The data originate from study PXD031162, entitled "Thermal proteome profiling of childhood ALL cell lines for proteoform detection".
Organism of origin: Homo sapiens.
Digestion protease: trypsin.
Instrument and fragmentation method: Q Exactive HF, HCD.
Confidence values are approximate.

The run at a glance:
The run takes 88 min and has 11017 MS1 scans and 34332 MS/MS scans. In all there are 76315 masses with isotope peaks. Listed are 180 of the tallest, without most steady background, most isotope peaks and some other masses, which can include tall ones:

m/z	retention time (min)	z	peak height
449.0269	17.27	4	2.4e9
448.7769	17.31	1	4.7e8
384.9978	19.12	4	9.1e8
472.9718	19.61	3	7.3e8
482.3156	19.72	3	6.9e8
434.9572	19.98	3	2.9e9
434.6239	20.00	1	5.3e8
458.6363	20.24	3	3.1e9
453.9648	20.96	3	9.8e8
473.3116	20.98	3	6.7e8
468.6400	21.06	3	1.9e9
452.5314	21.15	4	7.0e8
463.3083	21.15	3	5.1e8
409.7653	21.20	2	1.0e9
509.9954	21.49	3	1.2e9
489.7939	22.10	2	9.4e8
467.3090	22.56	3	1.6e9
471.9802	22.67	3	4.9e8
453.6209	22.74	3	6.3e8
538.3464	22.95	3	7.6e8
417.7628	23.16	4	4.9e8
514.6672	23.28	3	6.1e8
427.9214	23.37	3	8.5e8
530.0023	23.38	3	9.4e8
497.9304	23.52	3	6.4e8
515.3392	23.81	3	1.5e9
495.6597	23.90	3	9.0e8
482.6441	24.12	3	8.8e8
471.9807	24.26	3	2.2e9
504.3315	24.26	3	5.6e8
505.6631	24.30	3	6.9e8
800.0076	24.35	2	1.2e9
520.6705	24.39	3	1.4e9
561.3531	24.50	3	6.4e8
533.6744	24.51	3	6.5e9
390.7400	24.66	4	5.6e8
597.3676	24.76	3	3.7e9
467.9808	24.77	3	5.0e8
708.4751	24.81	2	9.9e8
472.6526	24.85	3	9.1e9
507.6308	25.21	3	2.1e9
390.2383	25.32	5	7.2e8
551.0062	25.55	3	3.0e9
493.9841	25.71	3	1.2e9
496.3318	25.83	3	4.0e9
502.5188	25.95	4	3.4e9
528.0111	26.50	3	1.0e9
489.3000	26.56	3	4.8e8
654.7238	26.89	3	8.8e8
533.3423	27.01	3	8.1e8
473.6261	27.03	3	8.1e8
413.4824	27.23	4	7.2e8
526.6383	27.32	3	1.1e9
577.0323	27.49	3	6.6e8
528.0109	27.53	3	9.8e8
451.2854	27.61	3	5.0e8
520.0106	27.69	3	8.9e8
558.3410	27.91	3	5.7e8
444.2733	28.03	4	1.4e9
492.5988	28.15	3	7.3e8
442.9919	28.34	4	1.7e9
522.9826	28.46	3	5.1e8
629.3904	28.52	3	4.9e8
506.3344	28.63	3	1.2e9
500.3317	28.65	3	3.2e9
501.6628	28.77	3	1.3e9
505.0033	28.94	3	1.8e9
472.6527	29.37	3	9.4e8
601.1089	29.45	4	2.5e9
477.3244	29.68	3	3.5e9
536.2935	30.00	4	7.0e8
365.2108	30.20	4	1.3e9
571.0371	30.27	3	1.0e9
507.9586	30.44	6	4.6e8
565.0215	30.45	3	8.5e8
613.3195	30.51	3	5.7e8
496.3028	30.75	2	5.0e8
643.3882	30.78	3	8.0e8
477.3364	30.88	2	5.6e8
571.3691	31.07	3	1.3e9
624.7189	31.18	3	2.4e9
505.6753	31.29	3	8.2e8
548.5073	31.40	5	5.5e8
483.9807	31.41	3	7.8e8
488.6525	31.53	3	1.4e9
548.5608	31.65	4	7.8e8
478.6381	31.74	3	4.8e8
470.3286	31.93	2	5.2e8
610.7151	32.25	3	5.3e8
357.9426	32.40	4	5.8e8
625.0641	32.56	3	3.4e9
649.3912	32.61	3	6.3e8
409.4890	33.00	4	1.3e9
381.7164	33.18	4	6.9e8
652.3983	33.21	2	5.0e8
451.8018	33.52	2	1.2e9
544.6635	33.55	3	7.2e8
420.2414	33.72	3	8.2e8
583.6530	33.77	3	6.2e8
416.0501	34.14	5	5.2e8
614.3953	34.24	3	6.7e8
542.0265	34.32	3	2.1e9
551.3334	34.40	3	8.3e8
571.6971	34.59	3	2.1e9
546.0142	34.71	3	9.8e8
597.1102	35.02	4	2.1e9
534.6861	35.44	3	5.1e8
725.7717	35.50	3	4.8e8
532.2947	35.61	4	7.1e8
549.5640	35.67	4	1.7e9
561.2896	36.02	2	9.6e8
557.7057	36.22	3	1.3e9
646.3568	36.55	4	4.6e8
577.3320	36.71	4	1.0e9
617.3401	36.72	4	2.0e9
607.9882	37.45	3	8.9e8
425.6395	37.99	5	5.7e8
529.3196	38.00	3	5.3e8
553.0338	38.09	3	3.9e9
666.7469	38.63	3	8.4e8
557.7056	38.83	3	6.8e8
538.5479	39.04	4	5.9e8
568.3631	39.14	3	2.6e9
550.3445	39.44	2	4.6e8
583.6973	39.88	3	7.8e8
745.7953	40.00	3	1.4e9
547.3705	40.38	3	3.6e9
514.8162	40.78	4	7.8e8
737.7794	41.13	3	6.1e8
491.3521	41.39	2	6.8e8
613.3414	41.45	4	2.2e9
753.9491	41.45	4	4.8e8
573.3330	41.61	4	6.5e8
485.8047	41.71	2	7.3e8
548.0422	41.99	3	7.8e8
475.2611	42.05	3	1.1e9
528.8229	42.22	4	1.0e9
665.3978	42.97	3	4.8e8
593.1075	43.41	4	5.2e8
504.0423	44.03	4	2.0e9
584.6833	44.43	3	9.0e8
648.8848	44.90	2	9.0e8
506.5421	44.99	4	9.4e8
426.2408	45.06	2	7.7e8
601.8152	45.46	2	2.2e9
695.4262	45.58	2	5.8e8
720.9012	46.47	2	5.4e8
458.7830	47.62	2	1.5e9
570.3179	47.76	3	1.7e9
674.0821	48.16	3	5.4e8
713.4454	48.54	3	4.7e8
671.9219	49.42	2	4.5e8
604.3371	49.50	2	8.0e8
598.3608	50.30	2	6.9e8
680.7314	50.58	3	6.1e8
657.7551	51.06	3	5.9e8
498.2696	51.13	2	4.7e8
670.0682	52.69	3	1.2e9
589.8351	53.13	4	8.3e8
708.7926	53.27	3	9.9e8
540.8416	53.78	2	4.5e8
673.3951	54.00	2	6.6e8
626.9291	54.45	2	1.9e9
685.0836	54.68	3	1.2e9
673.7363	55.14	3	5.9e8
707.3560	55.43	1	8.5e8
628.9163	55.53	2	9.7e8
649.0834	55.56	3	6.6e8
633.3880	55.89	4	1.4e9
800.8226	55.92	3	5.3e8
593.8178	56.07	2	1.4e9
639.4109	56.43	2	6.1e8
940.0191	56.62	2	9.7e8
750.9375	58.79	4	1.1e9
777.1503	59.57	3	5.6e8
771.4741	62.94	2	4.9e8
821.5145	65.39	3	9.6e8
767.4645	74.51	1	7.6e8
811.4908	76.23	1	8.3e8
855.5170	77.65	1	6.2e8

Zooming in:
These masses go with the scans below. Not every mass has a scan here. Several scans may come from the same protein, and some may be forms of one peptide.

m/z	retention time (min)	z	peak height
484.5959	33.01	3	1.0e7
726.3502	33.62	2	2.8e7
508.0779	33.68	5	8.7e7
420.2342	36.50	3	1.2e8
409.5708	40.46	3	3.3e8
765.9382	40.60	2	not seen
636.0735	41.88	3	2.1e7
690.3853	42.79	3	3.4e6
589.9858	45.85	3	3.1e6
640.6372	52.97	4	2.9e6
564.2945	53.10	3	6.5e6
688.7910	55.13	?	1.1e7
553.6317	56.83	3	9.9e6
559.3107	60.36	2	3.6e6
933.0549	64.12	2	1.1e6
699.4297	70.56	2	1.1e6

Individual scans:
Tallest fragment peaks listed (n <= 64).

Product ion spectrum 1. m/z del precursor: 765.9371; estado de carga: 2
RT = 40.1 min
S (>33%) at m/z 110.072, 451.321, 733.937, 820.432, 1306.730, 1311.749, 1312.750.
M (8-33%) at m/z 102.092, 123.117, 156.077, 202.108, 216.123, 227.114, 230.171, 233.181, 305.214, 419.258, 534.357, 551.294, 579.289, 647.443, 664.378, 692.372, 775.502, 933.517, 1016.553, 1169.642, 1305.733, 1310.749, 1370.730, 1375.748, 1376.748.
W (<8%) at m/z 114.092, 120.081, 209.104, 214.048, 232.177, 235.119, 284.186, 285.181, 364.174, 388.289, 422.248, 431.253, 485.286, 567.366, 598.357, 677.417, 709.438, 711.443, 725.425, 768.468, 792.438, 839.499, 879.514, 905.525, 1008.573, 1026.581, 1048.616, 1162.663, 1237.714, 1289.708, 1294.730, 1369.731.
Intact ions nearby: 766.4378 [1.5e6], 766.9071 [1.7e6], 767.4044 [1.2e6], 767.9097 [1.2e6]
First choice: (+304.21)-NC(+57.02)IQLM(+15.99)K(+304.21) [99%]
Matched peaks:
733.94,prec-CH4SO++
820.43,b4
451.32,y1
305.21,intact tag
933.52,b5
692.37,b3
579.29,b2
534.36,y2-CH4SO
419.26,b1
664.38,a3
647.44,y3-CH4SO
775.50,y4-CH4SO
1016.55,b6-CH4SO
551.29,a2
598.36,y2
711.44,y3
792.44,a4
905.53,a5
1048.62,y6-CH4SO
839.50,y4

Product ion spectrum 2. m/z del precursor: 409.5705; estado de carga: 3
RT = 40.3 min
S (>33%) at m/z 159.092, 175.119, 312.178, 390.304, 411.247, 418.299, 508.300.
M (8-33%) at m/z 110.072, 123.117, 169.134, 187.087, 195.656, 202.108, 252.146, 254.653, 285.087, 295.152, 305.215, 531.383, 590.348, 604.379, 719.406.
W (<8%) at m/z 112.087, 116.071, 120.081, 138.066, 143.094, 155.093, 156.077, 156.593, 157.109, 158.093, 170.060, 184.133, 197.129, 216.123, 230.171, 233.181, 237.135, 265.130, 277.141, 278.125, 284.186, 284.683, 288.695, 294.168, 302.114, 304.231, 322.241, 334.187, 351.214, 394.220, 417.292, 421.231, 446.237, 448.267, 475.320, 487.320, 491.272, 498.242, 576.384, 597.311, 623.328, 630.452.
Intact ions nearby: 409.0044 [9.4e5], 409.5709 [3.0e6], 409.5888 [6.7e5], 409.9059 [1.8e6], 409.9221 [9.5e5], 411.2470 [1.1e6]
First choice: (+304.21)-IWDPVHR [99%]
Matched peaks:
418.30,b1
508.30,y4
159.09,W immonium
312.18,y2
175.12,y1
390.30,a1
411.25,y3
110.07,H immonium
305.22,intact tag
719.41,b3
254.65,y4++
169.13,int. PV-CO
295.15,y2-NH3
604.38,b2
491.27,y4-NH3
294.17,y2-H2O
623.33,y5
158.09,y1-NH3
197.13,int. PV
237.14,int. VH
334.19,int. PVH
156.59,y2++
157.11,y1-H2O
112.09,R-NH3 immonium
394.22,y3-NH3
576.38,a2
302.11,int. WD

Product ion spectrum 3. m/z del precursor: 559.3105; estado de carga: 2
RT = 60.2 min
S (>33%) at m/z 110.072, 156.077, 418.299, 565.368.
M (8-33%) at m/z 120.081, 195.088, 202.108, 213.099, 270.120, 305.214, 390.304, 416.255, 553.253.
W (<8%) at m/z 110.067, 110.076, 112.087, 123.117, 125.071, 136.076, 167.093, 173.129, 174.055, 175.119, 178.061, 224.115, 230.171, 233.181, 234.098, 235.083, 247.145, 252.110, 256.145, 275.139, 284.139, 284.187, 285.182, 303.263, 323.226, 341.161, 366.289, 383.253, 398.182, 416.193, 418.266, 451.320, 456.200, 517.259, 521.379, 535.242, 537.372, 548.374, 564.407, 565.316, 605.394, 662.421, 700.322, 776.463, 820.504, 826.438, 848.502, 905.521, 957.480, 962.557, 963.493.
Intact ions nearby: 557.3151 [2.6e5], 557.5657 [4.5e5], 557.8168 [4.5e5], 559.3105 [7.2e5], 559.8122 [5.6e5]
First choice: (+304.21)-IFPWGGH [99%]
Matched peaks:
156.08,y1
110.07,H immonium
418.30,b1
565.37,b2
270.12,y3
213.10,y2
553.25,y5
390.30,a1
120.08,F immonium
305.21,intact tag
195.09,y2-H2O
820.50,a4
700.32,y6
456.20,y4
905.52,b5
256.15,int. PW-CO
398.18,int. PWGG
537.37,a2
284.14,int. PW
848.50,b4
662.42,b3
252.11,y3-H2O
341.16,int. PWG

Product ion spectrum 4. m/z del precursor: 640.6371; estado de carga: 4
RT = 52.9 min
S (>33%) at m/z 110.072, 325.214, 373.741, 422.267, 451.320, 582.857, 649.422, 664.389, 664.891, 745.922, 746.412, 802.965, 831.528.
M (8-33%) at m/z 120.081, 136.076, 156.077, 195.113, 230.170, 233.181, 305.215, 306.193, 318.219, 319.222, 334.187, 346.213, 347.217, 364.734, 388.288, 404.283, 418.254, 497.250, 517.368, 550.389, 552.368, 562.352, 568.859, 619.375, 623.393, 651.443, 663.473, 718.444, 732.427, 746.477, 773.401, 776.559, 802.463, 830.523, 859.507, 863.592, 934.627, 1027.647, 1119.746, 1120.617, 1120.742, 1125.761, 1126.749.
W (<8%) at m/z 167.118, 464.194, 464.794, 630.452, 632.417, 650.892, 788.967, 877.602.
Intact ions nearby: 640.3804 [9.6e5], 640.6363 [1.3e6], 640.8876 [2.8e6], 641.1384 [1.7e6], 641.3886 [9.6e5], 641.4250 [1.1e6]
First choice: K(+304.21)ADVIPVHYYLIPPPTK(+304.21) [98%]
Matched peaks:
373.74,y4++
649.42,y3
451.32,y1
110.07,H immonium
422.27,y5++
831.53,b5
802.97,b11++ 13C
664.89,b9++ 13C
582.86,b8++
664.39,b9++
745.92,b10++
325.21,y3++
619.38,b3
552.37,y2
746.48,y4
718.44,b4
802.46,b11++
1027.65,b7
305.22,intact tag
136.08,Y immonium
334.19,int. PVH
195.11,int. PP
773.40,int. PVHYYL
364.73,y4-H2O++
497.25,int. PVHY
167.12,int. PP-CO
464.19,int. HYY
464.79,b6++

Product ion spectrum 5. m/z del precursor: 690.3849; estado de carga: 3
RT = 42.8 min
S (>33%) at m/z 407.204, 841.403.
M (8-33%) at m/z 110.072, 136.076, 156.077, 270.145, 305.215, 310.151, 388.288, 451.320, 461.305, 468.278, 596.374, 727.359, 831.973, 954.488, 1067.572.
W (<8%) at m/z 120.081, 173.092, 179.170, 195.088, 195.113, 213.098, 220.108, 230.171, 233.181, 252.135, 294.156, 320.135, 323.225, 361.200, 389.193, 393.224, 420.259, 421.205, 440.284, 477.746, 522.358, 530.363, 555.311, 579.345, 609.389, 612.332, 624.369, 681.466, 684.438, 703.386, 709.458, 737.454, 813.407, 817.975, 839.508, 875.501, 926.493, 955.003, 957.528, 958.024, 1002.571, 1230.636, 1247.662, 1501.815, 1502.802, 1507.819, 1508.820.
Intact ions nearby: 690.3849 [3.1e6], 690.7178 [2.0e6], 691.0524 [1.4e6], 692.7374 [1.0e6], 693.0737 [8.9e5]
First choice: (+304.21)-YSGDNIIYK(+304.21)PPGH [99%]
Matched peaks:
407.20,y4
841.40,b5
305.22,intact tag
310.15,y3
954.49,b6
156.08,y1
727.36,b4
110.07,H immonium
831.97,b9++
596.37,int. YK(+304.21)
1067.57,b7
468.28,b1
136.08,Y immonium
926.49,a6
709.46,int. IYK(+304.21)
213.10,y2
839.51,y5
1230.64,b8
555.31,b2
252.14,int. PPG
1002.57,y6
612.33,b3
389.19,y4-H2O
530.36,int. K(+304.21)P
440.28,a1
195.11,int. PP
958.02,b12++ 13C
813.41,a5
684.44,int. K(+304.21)PPG
420.26,y5++
957.53,b12++
195.09,y2-H2O

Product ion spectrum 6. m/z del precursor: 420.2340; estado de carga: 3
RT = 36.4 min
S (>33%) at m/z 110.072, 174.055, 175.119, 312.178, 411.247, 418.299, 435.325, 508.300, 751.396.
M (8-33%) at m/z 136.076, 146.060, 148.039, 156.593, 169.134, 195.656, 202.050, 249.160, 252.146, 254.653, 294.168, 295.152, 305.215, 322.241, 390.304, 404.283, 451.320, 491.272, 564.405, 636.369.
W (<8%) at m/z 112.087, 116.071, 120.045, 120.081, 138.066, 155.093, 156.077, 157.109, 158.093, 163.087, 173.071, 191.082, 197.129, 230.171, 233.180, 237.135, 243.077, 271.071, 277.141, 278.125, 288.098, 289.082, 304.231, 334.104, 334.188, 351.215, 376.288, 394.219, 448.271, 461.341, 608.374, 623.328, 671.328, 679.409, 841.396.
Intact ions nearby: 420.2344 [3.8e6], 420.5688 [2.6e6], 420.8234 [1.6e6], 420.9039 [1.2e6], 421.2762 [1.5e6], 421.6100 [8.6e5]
Against scan 2, the neutral mass is about 31.99 Da heavier. Recurring here: scan 2's b1, y1, y2, y2++, y3, y4, y4++ and y5. Moved by the same mass: that scan's b2 to 636.37, b3 to 751.40.
First choice: (+304.21)-IW(+31.99)DPVHR [90%]
Matched peaks:
508.30,y4
312.18,y2
175.12,y1
418.30,b1
751.40,b3
411.25,y3
110.07,H immonium
305.22,intact tag
254.65,y4++
390.30,a1
169.13,int. PV-CO
295.15,y2-NH3
636.37,b2
294.17,y2-H2O
156.59,y2++
491.27,y4-NH3
623.33,y5
158.09,y1-NH3
841.40,y6
237.14,int. VH
334.10,int. W(+31.99)D
608.37,a2
334.19,int. PVH
112.09,R-NH3 immonium
197.13,int. PV
157.11,y1-H2O
394.22,y3-NH3

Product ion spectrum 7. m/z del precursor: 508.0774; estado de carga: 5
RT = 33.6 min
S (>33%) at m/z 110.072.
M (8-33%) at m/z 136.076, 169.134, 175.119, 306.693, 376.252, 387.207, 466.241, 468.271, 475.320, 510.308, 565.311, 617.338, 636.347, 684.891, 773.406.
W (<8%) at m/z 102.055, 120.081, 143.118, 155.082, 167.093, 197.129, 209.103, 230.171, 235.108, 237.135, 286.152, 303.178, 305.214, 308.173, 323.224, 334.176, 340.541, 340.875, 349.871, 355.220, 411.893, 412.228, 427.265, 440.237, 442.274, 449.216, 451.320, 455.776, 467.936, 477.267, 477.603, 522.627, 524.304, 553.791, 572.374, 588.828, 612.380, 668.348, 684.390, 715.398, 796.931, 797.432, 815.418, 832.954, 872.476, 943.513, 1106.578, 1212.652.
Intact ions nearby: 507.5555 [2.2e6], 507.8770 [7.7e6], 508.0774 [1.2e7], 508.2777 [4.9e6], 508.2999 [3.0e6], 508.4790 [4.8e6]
First choice: (+304.21)-AVHLQGHEGPVYAVHAVYQR with an M+1 precursor [99%]
Matched peaks:
110.07,H immonium
636.35,y5
475.32,b2
136.08,Y immonium
773.41,y6
565.31,y4
376.25,b1
306.69,b3++
617.34,b9++
466.24,y3
387.21,y6++
169.13,int. PV-CO
175.12,y1
102.06,E immonium
715.40,b11++
524.30,b7++
612.38,b3
872.48,y7
943.51,y8
412.23,b9+++ 13C
455.78,b6++
553.79,y9++
797.43,b12++ 13C
155.08,int. GP
209.10,int. HA
1106.58,y9
477.60,b11+++ 13C
588.83,b8++
411.89,b9+++
477.27,b11+++
305.21,intact tag
197.13,int. PV
427.27,b5++
796.93,b12++
235.11,int. YA
449.22,y3-NH3
349.87,b7+++
308.17,int. AVH
286.15,y2-NH3
237.14,int. VH
334.18,int. VYA
303.18,y2

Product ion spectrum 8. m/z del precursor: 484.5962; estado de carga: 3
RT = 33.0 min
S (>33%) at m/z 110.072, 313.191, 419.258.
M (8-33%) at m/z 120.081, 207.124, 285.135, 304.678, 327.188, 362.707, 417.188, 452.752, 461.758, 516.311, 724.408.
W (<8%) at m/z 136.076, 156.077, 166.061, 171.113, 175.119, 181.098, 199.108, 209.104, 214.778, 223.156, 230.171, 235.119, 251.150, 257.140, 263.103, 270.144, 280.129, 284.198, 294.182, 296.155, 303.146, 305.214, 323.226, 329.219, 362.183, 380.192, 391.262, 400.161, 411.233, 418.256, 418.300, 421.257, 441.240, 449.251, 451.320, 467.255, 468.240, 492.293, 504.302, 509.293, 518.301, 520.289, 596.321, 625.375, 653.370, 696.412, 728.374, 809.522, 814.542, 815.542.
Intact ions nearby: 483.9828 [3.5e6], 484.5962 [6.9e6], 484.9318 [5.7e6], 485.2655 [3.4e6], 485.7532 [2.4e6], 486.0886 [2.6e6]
First choice: (+304.21)-NPHAPTIHFN [99%]
Matched peaks:
110.07,H immonium
419.26,b1
120.08,F immonium
327.19,b3++
516.31,b2
362.71,b4++
452.75,b6-H2O++
417.19,y3
724.41,b4
285.14,int. HF
461.76,b6++
207.12,int. PH-CO
653.37,b3
280.13,y2
449.25,int. PTIH
305.21,intact tag
263.10,y2-NH3
235.12,int. PH
257.14,int. HF-CO
728.37,y6
199.11,int. PT
181.10,int. PT-H2O
509.29,b7-H2O++
391.26,a1
251.15,int. IH
596.32,int. PTIHF
696.41,a4
625.38,a3
223.16,int. IH-CO
411.23,b5++
400.16,y3-NH3
270.14,int. APT
171.11,int. PT-CO
518.30,b7++
209.10,int. HA

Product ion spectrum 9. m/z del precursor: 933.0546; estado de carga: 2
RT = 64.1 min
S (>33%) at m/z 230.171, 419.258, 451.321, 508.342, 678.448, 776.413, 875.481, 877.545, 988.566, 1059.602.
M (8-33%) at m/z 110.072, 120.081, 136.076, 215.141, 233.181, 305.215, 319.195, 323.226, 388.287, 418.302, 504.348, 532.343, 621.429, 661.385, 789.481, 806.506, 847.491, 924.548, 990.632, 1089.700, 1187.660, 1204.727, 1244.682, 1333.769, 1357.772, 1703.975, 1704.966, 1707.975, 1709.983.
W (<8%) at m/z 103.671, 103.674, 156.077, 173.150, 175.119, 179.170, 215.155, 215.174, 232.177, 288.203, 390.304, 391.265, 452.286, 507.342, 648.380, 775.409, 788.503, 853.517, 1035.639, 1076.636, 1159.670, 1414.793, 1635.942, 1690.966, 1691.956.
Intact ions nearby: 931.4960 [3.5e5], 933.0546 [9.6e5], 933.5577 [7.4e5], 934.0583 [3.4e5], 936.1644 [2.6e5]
First choice: (+304.21)-NIEDVIAQGIGK(+304.21) [99%]
Matched peaks:
776.41,b4
508.34,y2
875.48,b5
877.55,y6
988.57,b6
678.45,y4
451.32,y1
419.26,b1
1059.60,b7
305.22,intact tag
532.34,b2
661.39,b3
990.63,y7
1187.66,b8
1244.68,b9
1089.70,y8
789.48,y5-NH3
806.51,y5
924.55,prec-NH3++
1357.77,b10
1204.73,y9
621.43,y3
1333.77,y10
504.35,a2
847.49,a5
1414.79,b11
391.27,a1
1159.67,a8

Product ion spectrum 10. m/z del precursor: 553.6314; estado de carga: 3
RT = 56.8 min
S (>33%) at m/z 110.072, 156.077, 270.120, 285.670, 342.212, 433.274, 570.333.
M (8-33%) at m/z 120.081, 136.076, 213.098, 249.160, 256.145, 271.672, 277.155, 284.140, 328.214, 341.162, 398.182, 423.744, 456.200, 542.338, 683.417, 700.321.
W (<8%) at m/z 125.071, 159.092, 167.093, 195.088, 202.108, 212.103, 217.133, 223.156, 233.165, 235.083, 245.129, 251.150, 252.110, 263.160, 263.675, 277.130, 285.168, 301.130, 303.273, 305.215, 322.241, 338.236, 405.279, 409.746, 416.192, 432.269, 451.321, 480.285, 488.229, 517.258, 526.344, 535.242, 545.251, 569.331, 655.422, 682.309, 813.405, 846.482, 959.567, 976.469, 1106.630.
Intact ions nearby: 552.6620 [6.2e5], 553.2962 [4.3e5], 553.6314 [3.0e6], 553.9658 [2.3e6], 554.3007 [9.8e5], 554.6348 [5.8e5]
Compared with scan 3, the neutral mass is about 541.27 Da heavier. The peaks in common include scan 3's y1, y2, y3, y4 and y6. Moved by the same mass: scan 3's b1 to 959.57 (b5 here), b2 to 1106.63 (b6 here).
First choice: (+304.21)-QHLYIFPWGGH [99%]
Matched peaks:
110.07,H immonium
433.27,b1
570.33,b2
285.67,b2++
156.08,y1
342.21,b3++
270.12,y3
423.74,b4++
213.10,y2
456.20,y4
700.32,y6
136.08,Y immonium
398.18,int. PWGG
542.34,a2
683.42,b3
284.14,int. PW
277.16,b2-NH3++
256.15,int. PW-CO
120.08,F immonium
341.16,int. PWG
405.28,a1
846.48,b4
480.29,b5++
305.22,intact tag
159.09,W immonium
277.13,y5++
195.09,y2-H2O
959.57,b5
655.42,a3
976.47,y8
217.13,int. FP-CO
245.13,int. FP
252.11,y3-H2O
813.41,y7
251.15,int. HL
301.13,int. WGG
488.23,int. FPWG
223.16,int. HL-CO
1106.63,b6

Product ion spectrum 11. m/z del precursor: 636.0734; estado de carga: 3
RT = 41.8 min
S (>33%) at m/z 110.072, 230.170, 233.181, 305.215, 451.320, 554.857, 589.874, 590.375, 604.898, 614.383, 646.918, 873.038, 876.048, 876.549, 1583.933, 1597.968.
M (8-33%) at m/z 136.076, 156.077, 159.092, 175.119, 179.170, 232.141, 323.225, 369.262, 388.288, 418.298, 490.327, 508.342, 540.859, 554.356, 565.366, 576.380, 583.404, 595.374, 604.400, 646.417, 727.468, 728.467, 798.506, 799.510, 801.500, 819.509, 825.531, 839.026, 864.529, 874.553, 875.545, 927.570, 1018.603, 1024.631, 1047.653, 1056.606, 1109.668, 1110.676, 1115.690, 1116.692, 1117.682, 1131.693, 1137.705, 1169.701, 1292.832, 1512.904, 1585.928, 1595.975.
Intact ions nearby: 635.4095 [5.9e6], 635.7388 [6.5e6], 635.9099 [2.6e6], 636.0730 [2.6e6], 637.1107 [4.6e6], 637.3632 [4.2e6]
First choice: (+304.21)-K(+304.21)IEQAIYK(+304.21) with an M+1 precursor [99%]
Matched peaks:
451.32,y1
614.38,y2
590.38,b5++ 13C
305.22,intact tag
646.92,b6++ 13C
554.86,b4++ 13C
589.87,b5++
554.36,b4++
728.47,y3 13C
490.33,b3++
727.47,y3
369.26,b1++
799.51,y4 13C
798.51,y4
646.42,b6++
136.08,Y immonium

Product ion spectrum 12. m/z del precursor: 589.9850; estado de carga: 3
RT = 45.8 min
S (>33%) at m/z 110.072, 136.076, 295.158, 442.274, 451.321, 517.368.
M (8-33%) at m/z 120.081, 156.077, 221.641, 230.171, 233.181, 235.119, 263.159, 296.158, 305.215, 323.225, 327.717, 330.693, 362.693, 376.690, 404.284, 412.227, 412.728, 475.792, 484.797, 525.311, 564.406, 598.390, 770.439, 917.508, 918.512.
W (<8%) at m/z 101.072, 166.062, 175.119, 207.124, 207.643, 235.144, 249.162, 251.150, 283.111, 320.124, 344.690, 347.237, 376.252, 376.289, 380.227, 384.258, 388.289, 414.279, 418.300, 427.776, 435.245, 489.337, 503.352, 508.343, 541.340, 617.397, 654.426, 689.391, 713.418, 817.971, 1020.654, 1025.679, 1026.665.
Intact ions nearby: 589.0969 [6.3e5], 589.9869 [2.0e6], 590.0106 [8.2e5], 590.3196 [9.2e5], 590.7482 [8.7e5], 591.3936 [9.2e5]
First choice: (+304.21)-HM(+15.99)YVFGDFK(+304.21) [99%]
Matched peaks:
110.07,H immonium
295.16,b2++
451.32,y1
442.27,b1
136.08,Y immonium
376.69,b3++
120.08,F immonium
305.22,intact tag
221.64,b1++
598.39,y2
770.44,y4
917.51,y5
525.31,b2-CH4SO
414.28,a1
713.42,y3
320.12,int. FGD

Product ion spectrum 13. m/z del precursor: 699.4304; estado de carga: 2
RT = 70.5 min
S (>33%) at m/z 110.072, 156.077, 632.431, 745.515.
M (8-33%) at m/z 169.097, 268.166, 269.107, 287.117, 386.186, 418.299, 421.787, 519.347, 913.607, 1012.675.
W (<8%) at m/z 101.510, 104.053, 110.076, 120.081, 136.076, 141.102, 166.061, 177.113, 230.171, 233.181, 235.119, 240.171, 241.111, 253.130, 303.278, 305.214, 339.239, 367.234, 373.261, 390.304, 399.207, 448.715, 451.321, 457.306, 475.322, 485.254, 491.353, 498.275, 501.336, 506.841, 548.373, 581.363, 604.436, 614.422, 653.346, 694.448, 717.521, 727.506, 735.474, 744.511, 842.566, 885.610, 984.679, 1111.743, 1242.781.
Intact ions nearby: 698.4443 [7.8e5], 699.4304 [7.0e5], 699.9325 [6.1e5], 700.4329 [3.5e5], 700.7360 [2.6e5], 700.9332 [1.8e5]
First choice: (+304.21)-LTLLPAVVMH [99%]
Matched peaks:
156.08,y1
745.52,b4
632.43,b3
110.07,H immonium
287.12,y2
913.61,b6
169.10,int. PA
418.30,b1
519.35,b2
268.17,int. PAV
269.11,y2-H2O
1012.68,b7
386.19,y3
717.52,a4
653.35,y6
614.42,b3-H2O
390.30,a1
367.23,int. PAVV
1111.74,b8
305.21,intact tag
604.44,a3
141.10,int. PA-CO
104.05,M immonium
485.25,y4
984.68,a7
498.28,int. PAVVM
842.57,b5
501.34,b2-H2O
885.61,a6
727.51,b4-H2O
1242.78,b9
491.35,a2

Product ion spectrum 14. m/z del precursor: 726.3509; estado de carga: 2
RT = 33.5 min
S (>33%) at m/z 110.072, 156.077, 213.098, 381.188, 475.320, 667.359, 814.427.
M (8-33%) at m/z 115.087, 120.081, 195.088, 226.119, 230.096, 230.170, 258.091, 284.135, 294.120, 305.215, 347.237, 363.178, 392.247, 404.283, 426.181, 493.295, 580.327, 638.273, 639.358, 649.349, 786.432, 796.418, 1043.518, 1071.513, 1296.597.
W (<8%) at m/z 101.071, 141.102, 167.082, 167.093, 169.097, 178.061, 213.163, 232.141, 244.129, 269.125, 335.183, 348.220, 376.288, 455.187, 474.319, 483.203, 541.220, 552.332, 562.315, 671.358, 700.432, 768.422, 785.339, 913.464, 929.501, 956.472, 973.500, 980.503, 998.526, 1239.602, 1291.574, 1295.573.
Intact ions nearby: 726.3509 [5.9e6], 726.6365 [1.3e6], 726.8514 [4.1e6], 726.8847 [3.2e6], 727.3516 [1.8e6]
First choice: (+304.21)-STSSFPC(+57.02)PAGH [99%]
Matched peaks:
156.08,y1
381.19,y4
814.43,b5
213.10,y2
667.36,b4
110.07,H immonium
786.43,a5
638.27,y6
120.08,F immonium
796.42,b5-H2O
1071.51,b7
258.09,int. PC(+57.02)
649.35,b4-H2O
1043.52,a7
580.33,b3
305.22,intact tag
230.10,int. PC(+57.02)-CO
195.09,y2-H2O
226.12,int. PAG
392.25,b1
284.14,y3
363.18,y4-H2O
426.18,int. PC(+57.02)PA
493.30,b2
541.22,y5
483.20,int. PC(+57.02)PAG
1239.60,b9
169.10,int. PA
785.34,y7
141.10,int. PA-CO
562.32,b3-H2O
552.33,a3

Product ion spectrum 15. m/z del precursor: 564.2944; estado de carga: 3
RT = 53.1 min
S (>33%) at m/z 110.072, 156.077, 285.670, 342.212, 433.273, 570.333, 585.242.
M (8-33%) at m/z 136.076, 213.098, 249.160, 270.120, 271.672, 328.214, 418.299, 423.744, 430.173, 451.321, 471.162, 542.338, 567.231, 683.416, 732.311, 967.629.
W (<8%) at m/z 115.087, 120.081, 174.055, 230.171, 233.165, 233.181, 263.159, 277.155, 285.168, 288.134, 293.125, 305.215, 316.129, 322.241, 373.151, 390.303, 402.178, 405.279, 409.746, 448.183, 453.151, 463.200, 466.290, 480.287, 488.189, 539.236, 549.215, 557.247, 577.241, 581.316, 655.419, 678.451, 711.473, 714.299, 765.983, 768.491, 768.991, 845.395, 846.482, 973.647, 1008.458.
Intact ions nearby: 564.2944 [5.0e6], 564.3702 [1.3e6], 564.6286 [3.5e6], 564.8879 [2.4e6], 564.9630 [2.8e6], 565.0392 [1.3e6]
Compared with scan 10, this peptide measures about 31.99 Da heavier. The peaks in common include scan 10's b3, b3++, b4, b4++, b5++, y1, y2 and y3. Shifted by that mass, divided by the ion's charge: scan 10's y4 to 488.19, y5++ to 293.13, y6 to 732.31, y7 to 845.40, y8 to 1008.46.
First choice: (+304.21)-QHLYIFPW(+31.99)GGH [90%]
Matched peaks:
110.07,H immonium
433.27,b1
285.67,b2++
570.33,b2
585.24,y5
342.21,b3++
156.08,y1
423.74,b4++
732.31,y6
542.34,a2
136.08,Y immonium
270.12,y3
430.17,int. PW(+31.99)GG
683.42,b3
213.10,y2
277.16,b2-NH3++
305.22,intact tag
405.28,a1
316.13,int. PW(+31.99)
488.19,y4
120.08,F immonium
373.15,int. PW(+31.99)G
846.48,b4
845.40,y7
1008.46,y8
293.13,y5++
480.29,b5++
655.42,a3
463.20,int. FPW(+31.99)
288.13,int. PW(+31.99)-CO

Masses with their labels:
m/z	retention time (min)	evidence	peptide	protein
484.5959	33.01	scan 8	(+304.21)-NPHAPTIHFN	CPOX
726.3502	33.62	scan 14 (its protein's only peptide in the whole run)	(+304.21)-STSSFPC(+57.02)PAGH	LGALS3BP (rests on one peptide)
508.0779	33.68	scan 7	(+304.21)-AVHLQGHEGPVYAVHAVYQR with an M+1 precursor	ELP2
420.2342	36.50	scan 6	(+304.21)-IW(+31.99)DPVHR	TPP2
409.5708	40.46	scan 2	(+304.21)-IWDPVHR	TPP2
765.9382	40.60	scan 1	(+304.21)-NC(+57.02)IQLM(+15.99)K(+304.21)	TPP2
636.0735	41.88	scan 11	(+304.21)-K(+304.21)IEQAIYK(+304.21) with an M+1 precursor	SLFN11
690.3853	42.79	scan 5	(+304.21)-YSGDNIIYK(+304.21)PPGH	ERP44
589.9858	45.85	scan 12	(+304.21)-HM(+15.99)YVFGDFK(+304.21)	ERP44
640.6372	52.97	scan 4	K(+304.21)ADVIPVHYYLIPPPTK(+304.21)	TPP2
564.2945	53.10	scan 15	(+304.21)-QHLYIFPW(+31.99)GGH	SLFN11
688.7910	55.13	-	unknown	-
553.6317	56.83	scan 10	(+304.21)-QHLYIFPWGGH	SLFN11
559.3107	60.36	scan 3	(+304.21)-IFPWGGH	SLFN11
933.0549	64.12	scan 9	(+304.21)-NIEDVIAQGIGK(+304.21)	RPLP2
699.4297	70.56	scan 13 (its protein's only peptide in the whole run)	(+304.21)-LTLLPAVVMH	IWS1 (rests on one peptide)

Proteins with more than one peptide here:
- Scans 1, 2, 4 and 6: 3 peptides of Tripeptidyl-peptidase 2 (TPP2, P29144). These scans cover residues 137-143, 983-999 and 1217-1223 of its 1249 residues.
- Scans 3, 10, 11 and 15: 3 peptides of Schlafen family member 11 (SLFN11, Q7Z7L1). These scans cover residues 273-280 and 891-901 of its 901 residues.
- Scans 5 and 12: 2 peptides of Endoplasmic reticulum resident protein 44 (ERP44, Q9BS26). These scans cover residues 204-216 and 328-336 of its 406 residues.